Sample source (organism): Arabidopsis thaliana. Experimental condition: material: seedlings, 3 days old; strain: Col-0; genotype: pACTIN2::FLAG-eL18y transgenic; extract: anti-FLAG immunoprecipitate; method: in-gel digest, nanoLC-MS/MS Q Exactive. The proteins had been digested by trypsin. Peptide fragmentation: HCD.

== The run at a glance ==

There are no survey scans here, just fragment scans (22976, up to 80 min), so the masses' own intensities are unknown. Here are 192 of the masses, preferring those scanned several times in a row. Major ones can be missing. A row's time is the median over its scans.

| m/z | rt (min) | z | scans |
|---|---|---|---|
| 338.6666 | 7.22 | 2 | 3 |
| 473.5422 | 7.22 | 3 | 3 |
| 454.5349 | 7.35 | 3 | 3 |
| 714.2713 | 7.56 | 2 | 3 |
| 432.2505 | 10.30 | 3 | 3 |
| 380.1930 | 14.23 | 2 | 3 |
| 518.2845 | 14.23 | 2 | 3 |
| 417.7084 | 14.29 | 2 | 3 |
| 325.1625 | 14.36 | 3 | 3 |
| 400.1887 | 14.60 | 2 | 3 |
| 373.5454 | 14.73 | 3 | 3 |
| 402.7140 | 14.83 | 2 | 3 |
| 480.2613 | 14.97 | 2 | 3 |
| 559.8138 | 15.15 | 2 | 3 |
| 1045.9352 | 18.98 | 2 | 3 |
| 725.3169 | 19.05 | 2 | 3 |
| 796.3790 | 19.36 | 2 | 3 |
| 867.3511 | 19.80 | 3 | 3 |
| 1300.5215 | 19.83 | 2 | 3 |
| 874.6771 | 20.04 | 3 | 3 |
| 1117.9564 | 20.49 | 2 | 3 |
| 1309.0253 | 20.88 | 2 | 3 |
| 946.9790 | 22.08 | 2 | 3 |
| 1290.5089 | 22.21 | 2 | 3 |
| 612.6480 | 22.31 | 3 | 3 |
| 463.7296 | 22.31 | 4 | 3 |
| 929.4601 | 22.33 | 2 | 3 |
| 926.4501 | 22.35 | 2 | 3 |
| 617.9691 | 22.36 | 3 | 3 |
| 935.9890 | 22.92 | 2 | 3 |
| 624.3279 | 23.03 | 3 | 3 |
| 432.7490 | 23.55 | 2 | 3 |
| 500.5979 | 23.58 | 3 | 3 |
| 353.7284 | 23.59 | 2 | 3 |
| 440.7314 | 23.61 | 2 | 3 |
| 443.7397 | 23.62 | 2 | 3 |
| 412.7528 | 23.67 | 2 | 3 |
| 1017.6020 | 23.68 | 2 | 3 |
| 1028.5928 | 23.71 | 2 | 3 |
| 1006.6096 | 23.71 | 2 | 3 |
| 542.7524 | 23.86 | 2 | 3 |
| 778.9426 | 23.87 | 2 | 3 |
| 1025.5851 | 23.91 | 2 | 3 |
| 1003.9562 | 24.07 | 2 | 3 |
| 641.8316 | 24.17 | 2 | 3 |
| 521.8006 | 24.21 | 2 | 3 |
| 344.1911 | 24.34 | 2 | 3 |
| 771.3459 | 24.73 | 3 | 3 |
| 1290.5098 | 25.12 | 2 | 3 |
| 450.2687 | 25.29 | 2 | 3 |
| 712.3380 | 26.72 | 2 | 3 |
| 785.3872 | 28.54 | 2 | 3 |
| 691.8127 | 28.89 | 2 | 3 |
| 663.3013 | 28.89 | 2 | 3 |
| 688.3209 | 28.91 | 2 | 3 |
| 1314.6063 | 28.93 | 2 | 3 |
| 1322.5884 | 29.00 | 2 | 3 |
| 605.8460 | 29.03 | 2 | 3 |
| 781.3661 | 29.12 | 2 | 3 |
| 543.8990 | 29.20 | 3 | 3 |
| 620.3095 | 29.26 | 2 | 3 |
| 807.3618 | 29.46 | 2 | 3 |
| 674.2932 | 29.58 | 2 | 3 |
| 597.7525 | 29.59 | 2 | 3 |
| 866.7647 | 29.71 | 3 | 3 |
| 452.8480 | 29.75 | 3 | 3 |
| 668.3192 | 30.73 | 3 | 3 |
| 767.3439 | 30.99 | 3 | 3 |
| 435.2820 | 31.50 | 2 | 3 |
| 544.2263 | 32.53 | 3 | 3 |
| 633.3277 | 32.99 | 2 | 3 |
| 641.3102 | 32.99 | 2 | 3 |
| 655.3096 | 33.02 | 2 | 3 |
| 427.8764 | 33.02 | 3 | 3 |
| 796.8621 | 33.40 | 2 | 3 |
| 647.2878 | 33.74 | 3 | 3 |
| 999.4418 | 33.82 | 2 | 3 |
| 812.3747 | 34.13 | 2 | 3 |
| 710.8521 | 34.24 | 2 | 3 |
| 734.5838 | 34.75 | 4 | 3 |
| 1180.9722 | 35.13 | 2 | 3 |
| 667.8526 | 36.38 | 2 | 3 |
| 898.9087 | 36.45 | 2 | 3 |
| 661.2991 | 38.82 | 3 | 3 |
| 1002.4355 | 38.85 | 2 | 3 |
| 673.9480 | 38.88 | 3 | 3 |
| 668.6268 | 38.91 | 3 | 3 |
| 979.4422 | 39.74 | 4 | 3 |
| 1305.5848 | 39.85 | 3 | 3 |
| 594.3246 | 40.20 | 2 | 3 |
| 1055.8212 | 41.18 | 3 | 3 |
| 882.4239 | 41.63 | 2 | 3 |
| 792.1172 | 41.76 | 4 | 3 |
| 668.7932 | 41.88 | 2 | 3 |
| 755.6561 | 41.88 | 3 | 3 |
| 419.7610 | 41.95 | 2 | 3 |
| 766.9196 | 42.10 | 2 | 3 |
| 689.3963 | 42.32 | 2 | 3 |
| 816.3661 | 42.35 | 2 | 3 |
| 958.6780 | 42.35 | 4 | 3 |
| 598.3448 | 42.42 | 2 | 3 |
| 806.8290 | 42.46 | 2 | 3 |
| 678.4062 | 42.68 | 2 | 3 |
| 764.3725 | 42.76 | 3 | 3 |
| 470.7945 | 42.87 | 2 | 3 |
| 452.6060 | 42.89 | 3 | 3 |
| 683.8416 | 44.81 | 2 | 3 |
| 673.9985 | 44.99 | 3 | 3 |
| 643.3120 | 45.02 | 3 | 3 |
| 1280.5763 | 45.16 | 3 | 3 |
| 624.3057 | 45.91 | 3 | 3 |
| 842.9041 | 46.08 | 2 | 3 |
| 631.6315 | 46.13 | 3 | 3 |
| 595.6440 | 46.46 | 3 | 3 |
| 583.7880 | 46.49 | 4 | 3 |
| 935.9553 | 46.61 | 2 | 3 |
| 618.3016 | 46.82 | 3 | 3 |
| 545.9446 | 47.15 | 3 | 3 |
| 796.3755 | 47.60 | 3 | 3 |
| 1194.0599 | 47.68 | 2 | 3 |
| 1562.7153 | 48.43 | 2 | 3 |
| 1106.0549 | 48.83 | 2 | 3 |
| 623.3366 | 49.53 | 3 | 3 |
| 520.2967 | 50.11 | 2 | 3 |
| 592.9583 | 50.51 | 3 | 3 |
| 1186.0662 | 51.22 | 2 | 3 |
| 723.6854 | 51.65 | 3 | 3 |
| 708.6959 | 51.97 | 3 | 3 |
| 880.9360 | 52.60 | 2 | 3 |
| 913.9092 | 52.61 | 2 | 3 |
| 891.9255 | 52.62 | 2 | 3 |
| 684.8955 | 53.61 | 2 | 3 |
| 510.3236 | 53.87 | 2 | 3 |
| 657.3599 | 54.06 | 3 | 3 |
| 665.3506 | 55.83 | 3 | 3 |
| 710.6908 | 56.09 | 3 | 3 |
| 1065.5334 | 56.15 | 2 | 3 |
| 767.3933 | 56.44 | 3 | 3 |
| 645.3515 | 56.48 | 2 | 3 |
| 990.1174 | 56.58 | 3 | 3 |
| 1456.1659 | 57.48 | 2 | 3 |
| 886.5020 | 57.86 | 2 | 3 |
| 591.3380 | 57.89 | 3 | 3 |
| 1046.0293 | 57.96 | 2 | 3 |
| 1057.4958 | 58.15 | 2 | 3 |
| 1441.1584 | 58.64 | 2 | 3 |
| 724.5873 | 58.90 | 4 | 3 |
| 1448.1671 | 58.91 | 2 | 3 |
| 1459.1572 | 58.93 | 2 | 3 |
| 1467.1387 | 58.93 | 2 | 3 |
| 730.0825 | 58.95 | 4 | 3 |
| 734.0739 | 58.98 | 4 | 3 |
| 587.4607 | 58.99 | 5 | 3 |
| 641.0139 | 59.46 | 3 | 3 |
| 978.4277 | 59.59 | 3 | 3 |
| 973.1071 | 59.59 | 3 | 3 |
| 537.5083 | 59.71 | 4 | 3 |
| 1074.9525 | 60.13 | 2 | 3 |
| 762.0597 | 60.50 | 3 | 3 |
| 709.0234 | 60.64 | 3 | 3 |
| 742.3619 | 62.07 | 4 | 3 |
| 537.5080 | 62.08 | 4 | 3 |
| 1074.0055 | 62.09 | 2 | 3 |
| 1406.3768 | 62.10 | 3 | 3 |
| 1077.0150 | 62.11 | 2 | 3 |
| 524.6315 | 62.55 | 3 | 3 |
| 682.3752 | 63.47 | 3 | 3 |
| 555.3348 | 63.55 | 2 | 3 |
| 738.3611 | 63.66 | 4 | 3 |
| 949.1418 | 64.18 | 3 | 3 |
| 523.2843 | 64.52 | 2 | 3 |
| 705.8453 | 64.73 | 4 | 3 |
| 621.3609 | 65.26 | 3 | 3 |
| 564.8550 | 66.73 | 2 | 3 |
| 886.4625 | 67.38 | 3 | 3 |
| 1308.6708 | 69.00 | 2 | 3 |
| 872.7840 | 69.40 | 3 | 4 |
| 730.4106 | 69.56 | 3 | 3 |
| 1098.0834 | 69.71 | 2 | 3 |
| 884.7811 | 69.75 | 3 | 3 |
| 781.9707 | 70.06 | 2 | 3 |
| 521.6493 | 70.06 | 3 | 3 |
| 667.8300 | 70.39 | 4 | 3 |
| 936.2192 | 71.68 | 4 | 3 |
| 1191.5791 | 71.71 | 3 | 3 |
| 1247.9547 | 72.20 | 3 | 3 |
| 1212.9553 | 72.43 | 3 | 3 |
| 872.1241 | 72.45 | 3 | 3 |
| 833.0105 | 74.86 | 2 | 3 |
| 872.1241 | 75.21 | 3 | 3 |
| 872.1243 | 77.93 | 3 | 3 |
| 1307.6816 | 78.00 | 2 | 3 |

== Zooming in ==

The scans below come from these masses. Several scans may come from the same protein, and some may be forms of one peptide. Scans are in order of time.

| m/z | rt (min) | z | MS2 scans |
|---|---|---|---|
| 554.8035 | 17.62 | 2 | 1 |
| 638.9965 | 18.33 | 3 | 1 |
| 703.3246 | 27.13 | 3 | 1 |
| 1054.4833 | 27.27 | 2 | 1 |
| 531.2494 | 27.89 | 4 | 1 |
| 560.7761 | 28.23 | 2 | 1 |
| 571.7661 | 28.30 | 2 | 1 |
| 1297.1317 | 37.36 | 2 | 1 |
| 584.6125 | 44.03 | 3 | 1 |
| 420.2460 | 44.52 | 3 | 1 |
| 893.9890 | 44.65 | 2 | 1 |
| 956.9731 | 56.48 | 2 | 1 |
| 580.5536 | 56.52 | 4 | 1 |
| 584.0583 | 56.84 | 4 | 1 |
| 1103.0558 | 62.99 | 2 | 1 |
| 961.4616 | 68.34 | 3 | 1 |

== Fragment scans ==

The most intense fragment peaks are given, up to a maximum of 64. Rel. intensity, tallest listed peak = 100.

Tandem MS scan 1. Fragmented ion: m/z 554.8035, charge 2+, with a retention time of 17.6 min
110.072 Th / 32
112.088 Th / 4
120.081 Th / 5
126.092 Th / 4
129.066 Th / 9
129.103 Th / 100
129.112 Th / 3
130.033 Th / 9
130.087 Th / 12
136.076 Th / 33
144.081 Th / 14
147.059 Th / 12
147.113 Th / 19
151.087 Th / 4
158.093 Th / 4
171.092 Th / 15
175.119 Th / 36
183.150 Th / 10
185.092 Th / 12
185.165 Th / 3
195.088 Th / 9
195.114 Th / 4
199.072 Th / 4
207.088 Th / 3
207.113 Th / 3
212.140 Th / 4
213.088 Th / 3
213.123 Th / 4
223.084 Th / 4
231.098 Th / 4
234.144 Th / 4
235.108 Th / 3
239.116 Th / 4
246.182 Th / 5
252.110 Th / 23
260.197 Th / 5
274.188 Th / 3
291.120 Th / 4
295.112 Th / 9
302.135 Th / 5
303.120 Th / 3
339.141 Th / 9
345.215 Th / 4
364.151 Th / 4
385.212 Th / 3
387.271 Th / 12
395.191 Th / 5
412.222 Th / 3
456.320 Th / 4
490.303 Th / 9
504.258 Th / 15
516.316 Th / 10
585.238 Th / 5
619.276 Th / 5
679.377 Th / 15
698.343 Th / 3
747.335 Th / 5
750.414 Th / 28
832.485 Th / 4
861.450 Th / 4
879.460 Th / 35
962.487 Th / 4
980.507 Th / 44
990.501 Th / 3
Candidates, best first: {"KTEAYELVR": "99%"}
From: N-terminal acetyltransferase A complex auxiliary subunit NAA15 (NAA15, Q8VZM1)
Ion assignments:
- 112.088: imm. R-NH3
- 129.112: imm. R
- 136.076: imm. Y
- 158.093: y1-NH3
- 175.119: y1
- 212.140: b2-H2O
- 213.123: b2-NH3
- 274.188: y2
- 302.135: internal TEA
- 364.151: internal EAY
- 387.271: y3
- 412.222: b4-H2O
- 516.316: y4
- 679.377: y5
- 750.414: y6
- 861.450: y7-H2O
- 879.460: y7
- 962.487: y8-H2O
- 980.507: y8

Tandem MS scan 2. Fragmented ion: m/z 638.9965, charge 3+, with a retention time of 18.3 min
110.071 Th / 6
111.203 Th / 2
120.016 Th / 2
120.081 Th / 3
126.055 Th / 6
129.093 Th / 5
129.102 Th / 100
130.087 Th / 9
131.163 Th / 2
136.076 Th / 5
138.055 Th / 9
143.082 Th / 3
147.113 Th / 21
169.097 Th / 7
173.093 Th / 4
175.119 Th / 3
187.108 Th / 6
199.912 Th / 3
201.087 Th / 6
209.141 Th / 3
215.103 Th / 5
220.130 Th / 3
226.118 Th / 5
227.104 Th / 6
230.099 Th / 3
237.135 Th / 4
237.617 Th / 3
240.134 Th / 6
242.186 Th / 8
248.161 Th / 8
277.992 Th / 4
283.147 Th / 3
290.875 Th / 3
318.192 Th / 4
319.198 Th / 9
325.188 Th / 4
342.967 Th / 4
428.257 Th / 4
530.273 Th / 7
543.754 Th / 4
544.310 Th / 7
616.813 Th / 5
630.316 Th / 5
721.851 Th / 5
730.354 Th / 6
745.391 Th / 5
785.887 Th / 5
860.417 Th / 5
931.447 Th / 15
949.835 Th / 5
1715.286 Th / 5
Candidates, best first: {"VDLKAEAEKADNSGPAATK": "99%"}
From: Small ribosomal subunit protein RACK1z (RACK1A, O24456)
Ion assignments:
- 129.102: y1-H2O
- 130.087: y1-NH3
- 147.113: y1
- 187.108: a2
- 215.103: b2
- 220.130: b4-NH3++
- 226.118: internal GPA
- 240.134: internal PAA
- 248.161: y2
- 319.198: y3
- 530.273: y11++
- 544.310: y6
- 630.316: y13++
- 721.851: y15-NH3++
- 730.354: y15++
- 745.391: y8
- 785.887: y16-NH3++
- 860.417: y9
- 931.447: y10

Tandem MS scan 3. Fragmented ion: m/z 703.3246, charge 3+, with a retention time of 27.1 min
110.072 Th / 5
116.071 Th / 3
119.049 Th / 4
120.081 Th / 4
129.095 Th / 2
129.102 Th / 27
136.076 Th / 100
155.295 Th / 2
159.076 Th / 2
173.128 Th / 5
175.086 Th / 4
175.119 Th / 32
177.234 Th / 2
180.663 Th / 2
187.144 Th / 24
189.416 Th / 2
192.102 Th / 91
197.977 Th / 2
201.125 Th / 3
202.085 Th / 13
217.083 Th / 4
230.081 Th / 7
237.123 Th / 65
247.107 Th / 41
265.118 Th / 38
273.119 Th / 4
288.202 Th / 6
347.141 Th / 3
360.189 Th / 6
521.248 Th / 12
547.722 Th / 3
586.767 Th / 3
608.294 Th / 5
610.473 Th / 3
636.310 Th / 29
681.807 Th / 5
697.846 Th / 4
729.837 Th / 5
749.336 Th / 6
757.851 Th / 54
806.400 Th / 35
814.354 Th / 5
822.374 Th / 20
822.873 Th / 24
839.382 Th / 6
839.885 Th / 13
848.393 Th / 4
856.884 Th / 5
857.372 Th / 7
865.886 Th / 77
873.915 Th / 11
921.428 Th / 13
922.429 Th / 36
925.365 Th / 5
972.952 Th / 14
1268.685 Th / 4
Candidates, best first: {"YTISEGGEGHRDWVSC[Carbamidomethyl]VR": "99%"}
From: Small ribosomal subunit protein RACK1z (RACK1A, O24456)
Ion assignments:
- 110.072: imm. H
- 136.076: imm. Y
- 173.128: internal IS-CO
- 175.119: y1
- 201.125: internal IS
- 217.083: internal SE
- 237.123: a2
- 247.107: b2-H2O
- 265.118: b2
- 347.141: internal VSC[Carbamidomethyl]
- 360.189: b3-H2O
- 521.248: y4
- 636.310: y10++
- 749.336: y13-NH3++
- 757.851: y13++
- 806.400: y6
- 822.374: y14++
- 822.873: y14++ 13C
- 856.884: y15-H2O++
- 857.372: y15-NH3++
- 865.886: y15++
- 921.428: y7
- 922.429: y16++
- 972.952: y17++

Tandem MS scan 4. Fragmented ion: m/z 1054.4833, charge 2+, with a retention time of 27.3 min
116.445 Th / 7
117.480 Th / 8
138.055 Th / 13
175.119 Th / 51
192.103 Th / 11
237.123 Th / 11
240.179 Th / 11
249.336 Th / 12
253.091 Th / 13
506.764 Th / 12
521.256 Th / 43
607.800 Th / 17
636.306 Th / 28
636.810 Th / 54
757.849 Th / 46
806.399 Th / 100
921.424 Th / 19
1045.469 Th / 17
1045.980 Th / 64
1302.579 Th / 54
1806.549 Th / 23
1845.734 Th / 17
The same neutral mass as scan 3, at another charge and at about the same time. Shared peaks include scan 3's y1, y4, y6, y7, y10++ and y13++.
Candidates, best first: {"YTISEGGEGHRDWVSC[Carbamidomethyl]VR": "90%"}
From: Small ribosomal subunit protein RACK1z (RACK1A, O24456)
Ion assignments:
- 175.119: y1
- 237.123: a2
- 521.256: y4
- 607.800: y9++
- 636.306: y10++
- 757.849: y13++
- 806.399: y6
- 921.424: y7
- 1045.469: precursor-H2O++
- 1045.980: precursor-NH3++
- 1302.579: b12

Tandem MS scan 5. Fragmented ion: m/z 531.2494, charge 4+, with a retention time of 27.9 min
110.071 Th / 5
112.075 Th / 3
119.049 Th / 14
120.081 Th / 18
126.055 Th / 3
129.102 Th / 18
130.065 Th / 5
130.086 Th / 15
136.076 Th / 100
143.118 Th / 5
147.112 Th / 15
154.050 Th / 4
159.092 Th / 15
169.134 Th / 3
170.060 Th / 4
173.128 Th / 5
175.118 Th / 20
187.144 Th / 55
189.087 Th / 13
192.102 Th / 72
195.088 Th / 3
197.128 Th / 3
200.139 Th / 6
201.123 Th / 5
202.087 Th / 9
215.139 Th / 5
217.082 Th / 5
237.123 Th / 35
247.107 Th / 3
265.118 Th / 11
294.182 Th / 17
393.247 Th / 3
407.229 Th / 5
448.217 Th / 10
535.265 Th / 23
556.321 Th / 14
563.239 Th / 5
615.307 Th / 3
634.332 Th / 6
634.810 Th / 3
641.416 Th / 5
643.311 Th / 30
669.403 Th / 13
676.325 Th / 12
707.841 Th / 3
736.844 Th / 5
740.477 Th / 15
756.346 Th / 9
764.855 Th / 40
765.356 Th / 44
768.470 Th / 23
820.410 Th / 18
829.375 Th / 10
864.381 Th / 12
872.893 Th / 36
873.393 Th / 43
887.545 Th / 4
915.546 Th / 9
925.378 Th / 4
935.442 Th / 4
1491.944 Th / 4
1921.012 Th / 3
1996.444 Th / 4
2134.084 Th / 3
Compared with scan 4, the neutral mass is about 14.02 Da heavier. Recurring here: scan 4's y1. Shifted by that mass, divided by the ion's charge: scan 4's y4 to 535.265, y6 to 820.410, y7 to 935.442, y10++ to 643.311, y13++ to 764.855.
Candidates, best first: {"YTISEGGEGHRDWVSC[Propionamide]VR": "70%", "something else": "30%"}
From: Small ribosomal subunit protein RACK1z (RACK1A, O24456), if the peptide is right
Ion assignments:
- 110.071: imm. H
- 136.076: imm. Y
- 159.092: imm. W
- 173.128: internal IS-CO
- 175.118: y1
- 187.144: internal TI-CO
- 189.087: internal SE-CO
- 195.088: internal GH
- 197.128: internal TI-H2O
- 201.123: internal IS
- 215.139: internal TI
- 217.082: internal SE
- 237.123: a2
- 247.107: b2-H2O
- 265.118: b2
- 535.265: y4
- 634.332: y5
- 643.311: y10++
- 707.841: y11++
- 756.346: y13-NH3++
- 764.855: y13++
- 765.356: y13++ 13C
- 820.410: y6
- 829.375: y14++
- 864.381: y15-NH3++
- 872.893: y15++
- 873.393: y15++ 13C
- 935.442: y7

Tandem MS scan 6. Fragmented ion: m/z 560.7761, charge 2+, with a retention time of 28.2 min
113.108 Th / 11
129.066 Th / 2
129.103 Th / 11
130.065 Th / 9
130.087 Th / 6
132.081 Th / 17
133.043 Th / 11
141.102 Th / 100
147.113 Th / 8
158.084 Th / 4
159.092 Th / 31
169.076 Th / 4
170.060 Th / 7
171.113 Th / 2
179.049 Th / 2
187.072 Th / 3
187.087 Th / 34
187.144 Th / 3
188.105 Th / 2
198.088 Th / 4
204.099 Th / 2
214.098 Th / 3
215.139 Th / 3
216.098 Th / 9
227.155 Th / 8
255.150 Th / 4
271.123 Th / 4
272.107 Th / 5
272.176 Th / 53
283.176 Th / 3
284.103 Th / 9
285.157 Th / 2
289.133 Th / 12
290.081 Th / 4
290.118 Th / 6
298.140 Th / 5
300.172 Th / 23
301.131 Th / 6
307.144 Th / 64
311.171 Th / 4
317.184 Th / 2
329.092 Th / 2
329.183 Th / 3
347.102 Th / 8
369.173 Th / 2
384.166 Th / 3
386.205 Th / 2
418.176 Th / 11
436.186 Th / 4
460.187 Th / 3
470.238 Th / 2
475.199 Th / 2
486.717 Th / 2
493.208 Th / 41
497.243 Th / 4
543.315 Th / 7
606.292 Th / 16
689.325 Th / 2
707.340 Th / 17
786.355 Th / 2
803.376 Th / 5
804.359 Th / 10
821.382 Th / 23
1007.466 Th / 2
Candidates, best first: {"LWNTLGEC[Carbamidomethyl]K": "99%"}
From: Small ribosomal subunit protein RACK1z (RACK1A, O24456) (or a close relative)
Ion assignments:
- 129.103: y1-H2O
- 130.087: y1-NH3
- 133.043: imm. C(cam)
- 147.113: y1
- 159.092: imm. W
- 171.113: internal LG
- 187.072: internal GE
- 187.144: internal TL-CO
- 188.105: internal NT-CO
- 198.088: internal NT-H2O
- 215.139: internal TL
- 216.098: internal NT
- 272.176: a2
- 289.133: y2-H2O
- 290.081: internal EC[Carbamidomethyl]
- 290.118: y2-NH3
- 300.172: b2
- 301.131: internal WN
- 307.144: y2
- 311.171: internal NTL-H2O
- 329.092: internal GEC[Carbamidomethyl]-H2O
- 329.183: internal NTL
- 347.102: internal GEC[Carbamidomethyl]
- 386.205: internal NTLG
- 418.176: y3-H2O
- 436.186: y3
- 460.187: internal LGEC[Carbamidomethyl]
- 475.199: y4-H2O
- 493.208: y4
- 606.292: y5
- 689.325: y6-H2O
- 707.340: y6
- 803.376: y7-H2O
- 804.359: y7-NH3
- 821.382: y7
- 1007.466: y8

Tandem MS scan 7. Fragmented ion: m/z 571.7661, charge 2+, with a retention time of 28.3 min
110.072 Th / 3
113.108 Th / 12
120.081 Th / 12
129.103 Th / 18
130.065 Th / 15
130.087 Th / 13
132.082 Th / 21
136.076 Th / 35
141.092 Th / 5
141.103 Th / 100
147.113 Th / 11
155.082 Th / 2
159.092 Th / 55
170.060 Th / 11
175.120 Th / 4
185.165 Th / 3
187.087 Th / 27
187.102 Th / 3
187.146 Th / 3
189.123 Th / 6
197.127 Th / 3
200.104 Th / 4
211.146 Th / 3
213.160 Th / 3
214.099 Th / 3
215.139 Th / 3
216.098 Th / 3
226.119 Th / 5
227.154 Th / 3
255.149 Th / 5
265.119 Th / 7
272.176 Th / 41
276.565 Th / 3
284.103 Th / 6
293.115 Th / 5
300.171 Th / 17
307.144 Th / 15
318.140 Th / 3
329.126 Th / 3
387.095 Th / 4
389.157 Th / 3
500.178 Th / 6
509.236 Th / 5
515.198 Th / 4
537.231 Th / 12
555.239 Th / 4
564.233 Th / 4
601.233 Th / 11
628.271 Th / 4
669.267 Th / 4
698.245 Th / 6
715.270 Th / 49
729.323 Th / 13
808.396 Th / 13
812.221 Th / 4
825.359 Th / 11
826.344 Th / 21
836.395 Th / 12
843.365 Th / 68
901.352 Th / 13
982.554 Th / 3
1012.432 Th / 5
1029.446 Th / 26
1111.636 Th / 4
Against scan 6, the neutral mass is about 21.98 Da heavier. The peaks in common include scan 6's b2, y1 and y2. Shifted by that mass: that scan's y5 to 628.271, y6 to 729.323, y7 to 843.365, y8 to 1029.446.
Candidates, best first: {"LWNTLGEC[Carbamidomethyl]K plus a sodium ion in place of a proton (+21.982 Da), site not determined": "90%"}
From: Small ribosomal subunit protein RACK1z (RACK1A, O24456) (or a close relative)
Ion assignments:
- 129.103: y1-H2O
- 130.087: y1-NH3
- 147.113: y1
- 159.092: imm. W
- 272.176: a2
- 300.171: b2
- 307.144: y2
- 628.271: y5
- 729.323: y6
- 808.396: a7
- 825.359: y7-H2O
- 826.344: y7-NH3
- 836.395: b7
- 843.365: y7
- 1029.446: y8

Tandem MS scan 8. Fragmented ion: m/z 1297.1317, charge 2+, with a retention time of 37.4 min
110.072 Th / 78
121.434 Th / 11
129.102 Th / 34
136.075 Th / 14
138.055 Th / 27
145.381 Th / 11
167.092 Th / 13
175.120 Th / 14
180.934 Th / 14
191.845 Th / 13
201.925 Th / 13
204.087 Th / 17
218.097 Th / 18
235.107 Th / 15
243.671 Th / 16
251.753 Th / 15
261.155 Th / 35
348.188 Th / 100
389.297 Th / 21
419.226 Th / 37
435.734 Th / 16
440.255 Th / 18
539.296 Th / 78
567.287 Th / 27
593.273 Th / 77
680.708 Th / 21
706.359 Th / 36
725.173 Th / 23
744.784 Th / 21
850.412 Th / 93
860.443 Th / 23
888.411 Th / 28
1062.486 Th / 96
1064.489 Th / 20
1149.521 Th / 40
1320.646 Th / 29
Candidates, best first: {"STLAGHTGYVSTVAVSPDGSLC[Propionamide]ASGGK": "40%", "something else": "60%"}
From: Small ribosomal subunit protein RACK1z (RACK1A, O24456), if the peptide is right
Ion assignments:
- 110.072: imm. H
- 129.102: y1-H2O
- 136.075: imm. Y
- 261.155: y3
- 348.188: y4
- 419.226: y5
- 539.296: a6
- 567.287: b6
- 593.273: y6
- 706.359: y7
- 850.412: y9
- 888.411: b9
- 1062.486: y11
- 1149.521: y12

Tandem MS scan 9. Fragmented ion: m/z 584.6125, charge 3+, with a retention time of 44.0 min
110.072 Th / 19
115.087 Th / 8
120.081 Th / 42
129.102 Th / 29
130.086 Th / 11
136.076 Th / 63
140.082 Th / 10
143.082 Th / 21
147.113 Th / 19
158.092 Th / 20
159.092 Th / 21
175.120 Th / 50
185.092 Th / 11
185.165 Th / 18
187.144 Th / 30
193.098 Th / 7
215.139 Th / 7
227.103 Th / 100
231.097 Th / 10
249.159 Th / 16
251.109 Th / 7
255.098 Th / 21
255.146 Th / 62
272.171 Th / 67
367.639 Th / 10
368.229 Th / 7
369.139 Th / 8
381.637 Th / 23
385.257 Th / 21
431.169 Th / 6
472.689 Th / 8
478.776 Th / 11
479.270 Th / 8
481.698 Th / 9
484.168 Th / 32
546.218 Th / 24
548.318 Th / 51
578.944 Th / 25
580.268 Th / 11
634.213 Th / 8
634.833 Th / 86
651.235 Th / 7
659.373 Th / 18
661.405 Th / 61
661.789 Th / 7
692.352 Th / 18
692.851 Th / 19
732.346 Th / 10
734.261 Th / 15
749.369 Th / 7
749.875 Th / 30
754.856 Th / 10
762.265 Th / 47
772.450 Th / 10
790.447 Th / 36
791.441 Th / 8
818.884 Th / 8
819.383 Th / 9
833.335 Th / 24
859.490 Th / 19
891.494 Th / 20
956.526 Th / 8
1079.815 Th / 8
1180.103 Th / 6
Candidates, best first: {"M[Oxidation]ENDAGQVTELYIPR": "99%"}
From: Small ribosomal subunit protein eS21z (RPS21B, Q9M337)
Ion assignments:
- 136.076: imm. Y
- 158.092: y1-NH3
- 175.120: y1
- 255.146: y2-NH3
- 272.171: y2
- 368.229: y3-NH3
- 385.257: y3
- 548.318: y4
- 578.944: precursor-NH3+++
- 634.213: b6
- 661.405: y5
- 762.265: b7
- 790.447: y6
- 891.494: y7

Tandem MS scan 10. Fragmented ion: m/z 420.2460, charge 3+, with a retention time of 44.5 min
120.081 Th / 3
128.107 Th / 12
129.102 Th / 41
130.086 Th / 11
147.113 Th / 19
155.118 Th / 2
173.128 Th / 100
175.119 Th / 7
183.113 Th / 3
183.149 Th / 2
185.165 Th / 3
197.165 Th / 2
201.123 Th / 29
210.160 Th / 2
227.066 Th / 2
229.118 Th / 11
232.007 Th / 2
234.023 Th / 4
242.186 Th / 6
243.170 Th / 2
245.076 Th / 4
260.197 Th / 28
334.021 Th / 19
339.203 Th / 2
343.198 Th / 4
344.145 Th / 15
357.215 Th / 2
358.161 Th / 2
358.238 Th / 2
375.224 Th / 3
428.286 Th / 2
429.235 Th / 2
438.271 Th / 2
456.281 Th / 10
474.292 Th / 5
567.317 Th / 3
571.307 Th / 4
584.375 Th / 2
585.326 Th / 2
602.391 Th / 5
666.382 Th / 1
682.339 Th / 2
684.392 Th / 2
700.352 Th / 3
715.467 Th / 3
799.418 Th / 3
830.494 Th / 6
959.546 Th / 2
Candidates, best first: {"SIVEDLKVDLK": "99%"}
From: Small ribosomal subunit protein RACK1z (RACK1A, O24456)
Ion assignments:
- 129.102: y1-H2O
- 130.086: y1-NH3
- 147.113: y1
- 173.128: a2
- 183.113: b2-H2O
- 201.123: b2
- 227.066: internal ED-H2O
- 229.118: internal VE
- 242.186: y2-H2O
- 243.170: y2-NH3
- 245.076: internal ED
- 260.197: y2
- 343.198: internal KVD
- 344.145: internal VED
- 357.215: y3-H2O
- 358.161: internal EDL
- 358.238: y6++
- 375.224: y3
- 429.235: b4
- 456.281: y4-H2O
- 474.292: y4
- 584.375: y5-H2O
- 602.391: y5
- 715.467: y6
- 830.494: y7
- 959.546: y8

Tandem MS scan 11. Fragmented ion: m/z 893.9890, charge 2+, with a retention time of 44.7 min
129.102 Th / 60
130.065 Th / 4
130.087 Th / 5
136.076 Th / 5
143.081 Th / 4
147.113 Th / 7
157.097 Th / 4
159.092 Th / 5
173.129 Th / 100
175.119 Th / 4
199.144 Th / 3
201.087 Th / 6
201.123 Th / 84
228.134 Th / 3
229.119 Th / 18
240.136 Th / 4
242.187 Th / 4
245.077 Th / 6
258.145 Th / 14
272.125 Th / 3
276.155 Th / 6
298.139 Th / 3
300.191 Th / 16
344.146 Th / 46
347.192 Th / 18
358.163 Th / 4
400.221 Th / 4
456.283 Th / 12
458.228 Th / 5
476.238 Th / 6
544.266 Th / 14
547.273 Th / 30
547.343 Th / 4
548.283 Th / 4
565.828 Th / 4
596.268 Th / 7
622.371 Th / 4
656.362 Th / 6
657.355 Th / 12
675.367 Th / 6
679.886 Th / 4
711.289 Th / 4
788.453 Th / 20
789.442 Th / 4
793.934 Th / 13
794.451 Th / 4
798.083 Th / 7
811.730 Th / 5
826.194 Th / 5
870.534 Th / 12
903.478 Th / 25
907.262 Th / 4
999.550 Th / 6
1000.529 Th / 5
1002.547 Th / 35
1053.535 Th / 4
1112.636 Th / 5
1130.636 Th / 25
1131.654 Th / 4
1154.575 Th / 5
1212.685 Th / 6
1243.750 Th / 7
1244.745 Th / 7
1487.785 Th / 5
Against scan 10, this peptide measures about 528.25 Da heavier. Shared peaks include scan 10's b2 and y1. Shifted by that mass, divided by the ion's charge: scan 10's y2 to 788.453 (y7 here), y3 to 903.478 (y8 here), y4 to 1002.547 (y9 here), y5 to 1130.636 (y10 here), y6++ to 622.371 (y11++ here).
Candidates, best first: {"SIVEDLKVDLKAEAEK": "99%"}
From: Small ribosomal subunit protein RACK1z (RACK1A, O24456)
Ion assignments:
- 129.102: y1-H2O
- 130.087: y1-NH3
- 147.113: y1
- 173.129: a2
- 201.087: internal AE
- 201.123: b2
- 229.119: internal VE
- 242.187: internal LK
- 245.077: internal ED
- 258.145: y2-H2O
- 272.125: internal AEA
- 276.155: y2
- 300.191: b3
- 344.146: internal VED
- 347.192: y3
- 358.163: internal EDL
- 400.221: internal KAEA
- 456.283: internal DLKV
- 458.228: y4-H2O
- 476.238: y4
- 544.266: b5
- 547.273: y5
- 565.828: y10++
- 622.371: y11++
- 657.355: b6
- 675.367: y6
- 679.886: y12++
- 788.453: y7
- 793.934: y14++
- 903.478: y8
- 999.550: b9
- 1002.547: y9
- 1112.636: b10
- 1130.636: y10
- 1243.750: y11
- 1244.745: y11 13C
- 1487.785: y13

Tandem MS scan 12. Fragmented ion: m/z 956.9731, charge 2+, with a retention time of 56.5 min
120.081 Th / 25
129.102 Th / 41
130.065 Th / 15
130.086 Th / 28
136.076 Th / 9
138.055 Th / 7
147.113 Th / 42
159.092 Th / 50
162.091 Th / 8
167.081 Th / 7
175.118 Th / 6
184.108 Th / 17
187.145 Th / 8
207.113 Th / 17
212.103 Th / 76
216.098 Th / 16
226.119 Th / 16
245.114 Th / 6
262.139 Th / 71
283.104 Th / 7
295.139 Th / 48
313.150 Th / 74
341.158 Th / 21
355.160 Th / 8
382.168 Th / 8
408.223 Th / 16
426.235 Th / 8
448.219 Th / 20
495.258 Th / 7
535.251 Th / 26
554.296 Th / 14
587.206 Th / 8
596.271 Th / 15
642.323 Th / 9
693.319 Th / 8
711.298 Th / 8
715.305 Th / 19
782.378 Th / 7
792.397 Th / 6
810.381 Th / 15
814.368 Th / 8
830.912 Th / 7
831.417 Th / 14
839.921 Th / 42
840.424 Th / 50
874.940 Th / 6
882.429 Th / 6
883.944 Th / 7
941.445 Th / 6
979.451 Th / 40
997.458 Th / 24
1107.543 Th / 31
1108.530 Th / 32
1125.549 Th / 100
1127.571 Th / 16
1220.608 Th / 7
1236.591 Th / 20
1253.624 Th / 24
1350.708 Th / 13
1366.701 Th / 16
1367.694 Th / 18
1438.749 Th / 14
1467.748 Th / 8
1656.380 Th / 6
Candidates, best first: none found

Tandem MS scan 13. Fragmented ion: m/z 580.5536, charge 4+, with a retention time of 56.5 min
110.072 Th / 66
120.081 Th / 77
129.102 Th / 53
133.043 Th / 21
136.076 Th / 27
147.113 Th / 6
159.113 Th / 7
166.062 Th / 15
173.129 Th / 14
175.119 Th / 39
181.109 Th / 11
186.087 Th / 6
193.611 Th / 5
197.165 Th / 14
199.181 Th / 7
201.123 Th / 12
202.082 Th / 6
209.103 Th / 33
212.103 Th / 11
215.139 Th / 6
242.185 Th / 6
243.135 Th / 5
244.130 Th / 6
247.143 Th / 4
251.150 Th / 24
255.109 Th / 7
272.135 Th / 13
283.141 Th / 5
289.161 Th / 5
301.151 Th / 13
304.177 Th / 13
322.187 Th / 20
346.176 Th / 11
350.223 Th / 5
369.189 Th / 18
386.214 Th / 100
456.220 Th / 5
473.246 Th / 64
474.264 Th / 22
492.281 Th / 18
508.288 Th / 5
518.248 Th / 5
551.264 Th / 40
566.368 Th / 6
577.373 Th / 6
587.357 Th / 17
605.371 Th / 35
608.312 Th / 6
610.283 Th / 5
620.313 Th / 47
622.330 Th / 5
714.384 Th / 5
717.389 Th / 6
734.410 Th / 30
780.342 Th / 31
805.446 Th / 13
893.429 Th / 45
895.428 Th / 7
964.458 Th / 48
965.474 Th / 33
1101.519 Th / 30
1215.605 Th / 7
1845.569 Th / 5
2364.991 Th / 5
Candidates, best first: {"KLYSLEANSVIHALC[Carbamidomethyl]FSPNR": "99%"}
From: Small ribosomal subunit protein RACK1z (RACK1A, O24456)
Ion assignments:
- 110.072: imm. H
- 120.081: imm. F
- 133.043: imm. C(cam)
- 136.076: imm. Y
- 173.129: internal SL-CO
- 175.119: y1
- 181.109: internal HA-CO
- 186.087: internal AN
- 193.611: y3++
- 201.123: internal SL
- 202.082: internal NS
- 209.103: internal HA
- 212.103: internal PN
- 215.139: internal LE-CO
- 242.185: b2
- 243.135: internal LE
- 251.150: internal IH
- 272.135: y2-NH3
- 283.141: internal NSV-H2O
- 289.161: y2
- 301.151: internal NSV
- 322.187: internal IHA
- 369.189: y3-NH3
- 386.214: y3
- 456.220: y4-NH3
- 473.246: y4
- 474.264: b4-H2O
- 492.281: b4
- 551.264: y9++
- 577.373: a5
- 587.357: b5-H2O
- 605.371: b5
- 620.313: y5
- 717.389: b6-NH3
- 734.410: b6
- 780.342: y6
- 805.446: b7
- 893.429: y7
- 964.458: y8
- 1101.519: y9

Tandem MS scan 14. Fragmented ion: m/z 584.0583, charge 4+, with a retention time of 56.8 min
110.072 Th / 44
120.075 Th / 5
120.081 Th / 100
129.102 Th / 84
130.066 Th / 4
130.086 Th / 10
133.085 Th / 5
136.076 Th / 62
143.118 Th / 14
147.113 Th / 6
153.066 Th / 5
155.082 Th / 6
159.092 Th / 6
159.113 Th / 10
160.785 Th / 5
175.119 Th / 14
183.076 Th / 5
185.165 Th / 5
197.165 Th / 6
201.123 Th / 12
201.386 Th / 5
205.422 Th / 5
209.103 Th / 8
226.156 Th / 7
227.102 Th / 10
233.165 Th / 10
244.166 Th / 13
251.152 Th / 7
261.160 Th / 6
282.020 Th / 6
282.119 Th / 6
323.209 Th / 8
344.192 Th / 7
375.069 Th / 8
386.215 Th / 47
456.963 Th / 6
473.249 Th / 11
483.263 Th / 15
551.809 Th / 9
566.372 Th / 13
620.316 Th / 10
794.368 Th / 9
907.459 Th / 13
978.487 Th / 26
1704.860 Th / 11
Candidates, best first: {"KLYSLEANSVIHALC[Propionamide]FSPNR": "40%", "something else": "60%"}
From: Small ribosomal subunit protein RACK1z (RACK1A, O24456), if the peptide is right
Ion assignments:
- 110.072: imm. H
- 120.081: imm. F
- 136.076: imm. Y
- 175.119: y1
- 201.123: internal SL
- 209.103: internal HA
- 251.152: internal IH
- 386.215: y3
- 473.249: y4
- 620.316: y5
- 794.368: y6
- 907.459: y7
- 978.487: y8

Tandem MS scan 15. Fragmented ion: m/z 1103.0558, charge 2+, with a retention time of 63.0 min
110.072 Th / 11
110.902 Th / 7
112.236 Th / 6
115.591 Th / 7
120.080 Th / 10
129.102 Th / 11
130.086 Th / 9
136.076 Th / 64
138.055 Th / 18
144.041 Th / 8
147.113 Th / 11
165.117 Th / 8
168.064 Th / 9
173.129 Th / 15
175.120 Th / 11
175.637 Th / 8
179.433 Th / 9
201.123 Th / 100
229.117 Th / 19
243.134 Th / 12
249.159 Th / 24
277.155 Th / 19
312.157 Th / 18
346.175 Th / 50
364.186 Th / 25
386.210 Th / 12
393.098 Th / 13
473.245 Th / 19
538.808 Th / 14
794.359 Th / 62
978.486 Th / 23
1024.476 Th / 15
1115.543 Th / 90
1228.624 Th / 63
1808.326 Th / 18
Compared with scan 13, the neutral mass is about 114.09 Da lighter. Recurring here: that scan's y1, y3 and y4.
Candidates, best first: {"LYSLEANSVIHALC[Propionamide]FSPNR": "75%", "something else": "25%"}
From: Small ribosomal subunit protein RACK1z (RACK1A, O24456), if the peptide is right
Ion assignments:
- 110.072: imm. H
- 120.080: imm. F
- 136.076: imm. Y
- 173.129: internal SL-CO
- 175.120: y1
- 201.123: internal SL
- 243.134: internal LE
- 249.159: a2
- 277.155: b2
- 346.175: b3-H2O
- 364.186: b3
- 386.210: y3
- 473.245: y4
- 794.359: y6
- 978.486: y8
- 1115.543: y9
- 1228.624: y10

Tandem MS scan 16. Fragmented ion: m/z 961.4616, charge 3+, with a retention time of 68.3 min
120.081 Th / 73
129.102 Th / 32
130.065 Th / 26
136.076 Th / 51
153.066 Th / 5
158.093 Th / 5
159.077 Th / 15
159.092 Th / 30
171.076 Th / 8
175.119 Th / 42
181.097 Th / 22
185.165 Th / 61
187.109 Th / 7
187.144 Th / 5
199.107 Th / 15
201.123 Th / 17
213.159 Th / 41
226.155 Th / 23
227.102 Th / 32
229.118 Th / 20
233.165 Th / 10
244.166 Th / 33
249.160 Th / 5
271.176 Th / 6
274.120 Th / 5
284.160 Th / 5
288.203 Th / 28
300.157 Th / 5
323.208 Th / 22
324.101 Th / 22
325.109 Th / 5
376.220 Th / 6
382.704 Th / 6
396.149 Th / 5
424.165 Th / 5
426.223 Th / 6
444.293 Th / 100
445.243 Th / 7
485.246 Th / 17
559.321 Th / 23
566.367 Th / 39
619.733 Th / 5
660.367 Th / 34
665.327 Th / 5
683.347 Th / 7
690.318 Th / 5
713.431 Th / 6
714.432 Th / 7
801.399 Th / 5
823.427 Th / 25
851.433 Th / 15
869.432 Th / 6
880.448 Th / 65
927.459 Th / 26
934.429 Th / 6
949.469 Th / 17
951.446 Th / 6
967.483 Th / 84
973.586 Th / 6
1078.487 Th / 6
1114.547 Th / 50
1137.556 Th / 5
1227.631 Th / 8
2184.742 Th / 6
Candidates, best first: {"VIYC[Carbamidomethyl]TSLNWSADGSTLFSGYTDGVIR": "99%"}
From: Small ribosomal subunit protein RACK1z (RACK1A, O24456)
Ion assignments:
- 120.081: imm. F
- 136.076: imm. Y
- 158.093: y1-NH3
- 159.077: internal SA
- 159.092: imm. W
- 175.119: y1
- 185.165: a2
- 201.123: internal SL
- 213.159: b2
- 271.176: y2-NH3
- 274.120: internal WS
- 288.203: y2
- 324.101: internal YC[Carbamidomethyl]
- 376.220: b3
- 444.293: y4
- 559.321: y5
- 660.367: y6
- 823.427: y7
- 880.448: y8
- 934.429: b8-NH3
- 949.469: y9-H2O
- 951.446: b8
- 967.483: y9
- 1114.547: y10
- 1227.631: y11

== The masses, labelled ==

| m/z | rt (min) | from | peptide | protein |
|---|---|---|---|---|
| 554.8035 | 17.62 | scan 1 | KTEAYELVR | NAA15 |
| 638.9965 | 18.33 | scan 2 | VDLKAEAEKADNSGPAATK | RACK1A |
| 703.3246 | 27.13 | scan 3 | YTISEGGEGHRDWVSC[Carbamidomethyl]VR | RACK1A |
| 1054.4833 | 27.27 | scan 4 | YTISEGGEGHRDWVSC[Carbamidomethyl]VR | RACK1A |
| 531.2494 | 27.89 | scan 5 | YTISEGGEGHRDWVSC[Propionamide]VR (uncertain) | RACK1A, if the peptide is right |
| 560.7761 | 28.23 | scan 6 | LWNTLGEC[Carbamidomethyl]K | RACK1A (or a close relative) |
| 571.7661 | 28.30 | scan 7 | LWNTLGEC[Carbamidomethyl]K with a sodium ion in place of a proton (+21.982 Da) (unlocalised) | RACK1A (or a close relative) |
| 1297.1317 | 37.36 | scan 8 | STLAGHTGYVSTVAVSPDGSLC[Propionamide]ASGGK (only a guess) | RACK1A, if the peptide is right |
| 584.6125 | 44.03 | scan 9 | M[Oxidation]ENDAGQVTELYIPR | RPS21B |
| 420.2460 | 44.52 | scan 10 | SIVEDLKVDLK | RACK1A |
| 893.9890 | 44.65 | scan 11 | SIVEDLKVDLKAEAEK | RACK1A |
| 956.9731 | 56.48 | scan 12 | not assigned | - |
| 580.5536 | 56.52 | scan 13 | KLYSLEANSVIHALC[Carbamidomethyl]FSPNR | RACK1A |
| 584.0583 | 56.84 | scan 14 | KLYSLEANSVIHALC[Propionamide]FSPNR (only a guess) | RACK1A, if the peptide is right |
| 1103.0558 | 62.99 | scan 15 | LYSLEANSVIHALC[Propionamide]FSPNR (uncertain) | RACK1A, if the peptide is right |
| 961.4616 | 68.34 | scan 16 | VIYC[Carbamidomethyl]TSLNWSADGSTLFSGYTDGVIR | RACK1A |

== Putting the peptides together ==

- Scans 2, 3, 4, 6, 7, 10, 11, 13 and 16: 7 peptides of Small ribosomal subunit protein RACK1z (RACK1A, O24456). These scans cover residues 131-157, 228-247, 267-292 and 295-320 of its 327 residues. 1 of the peptides could also come from a close relative. Scans 5, 8, 14 and 15 may belong here too.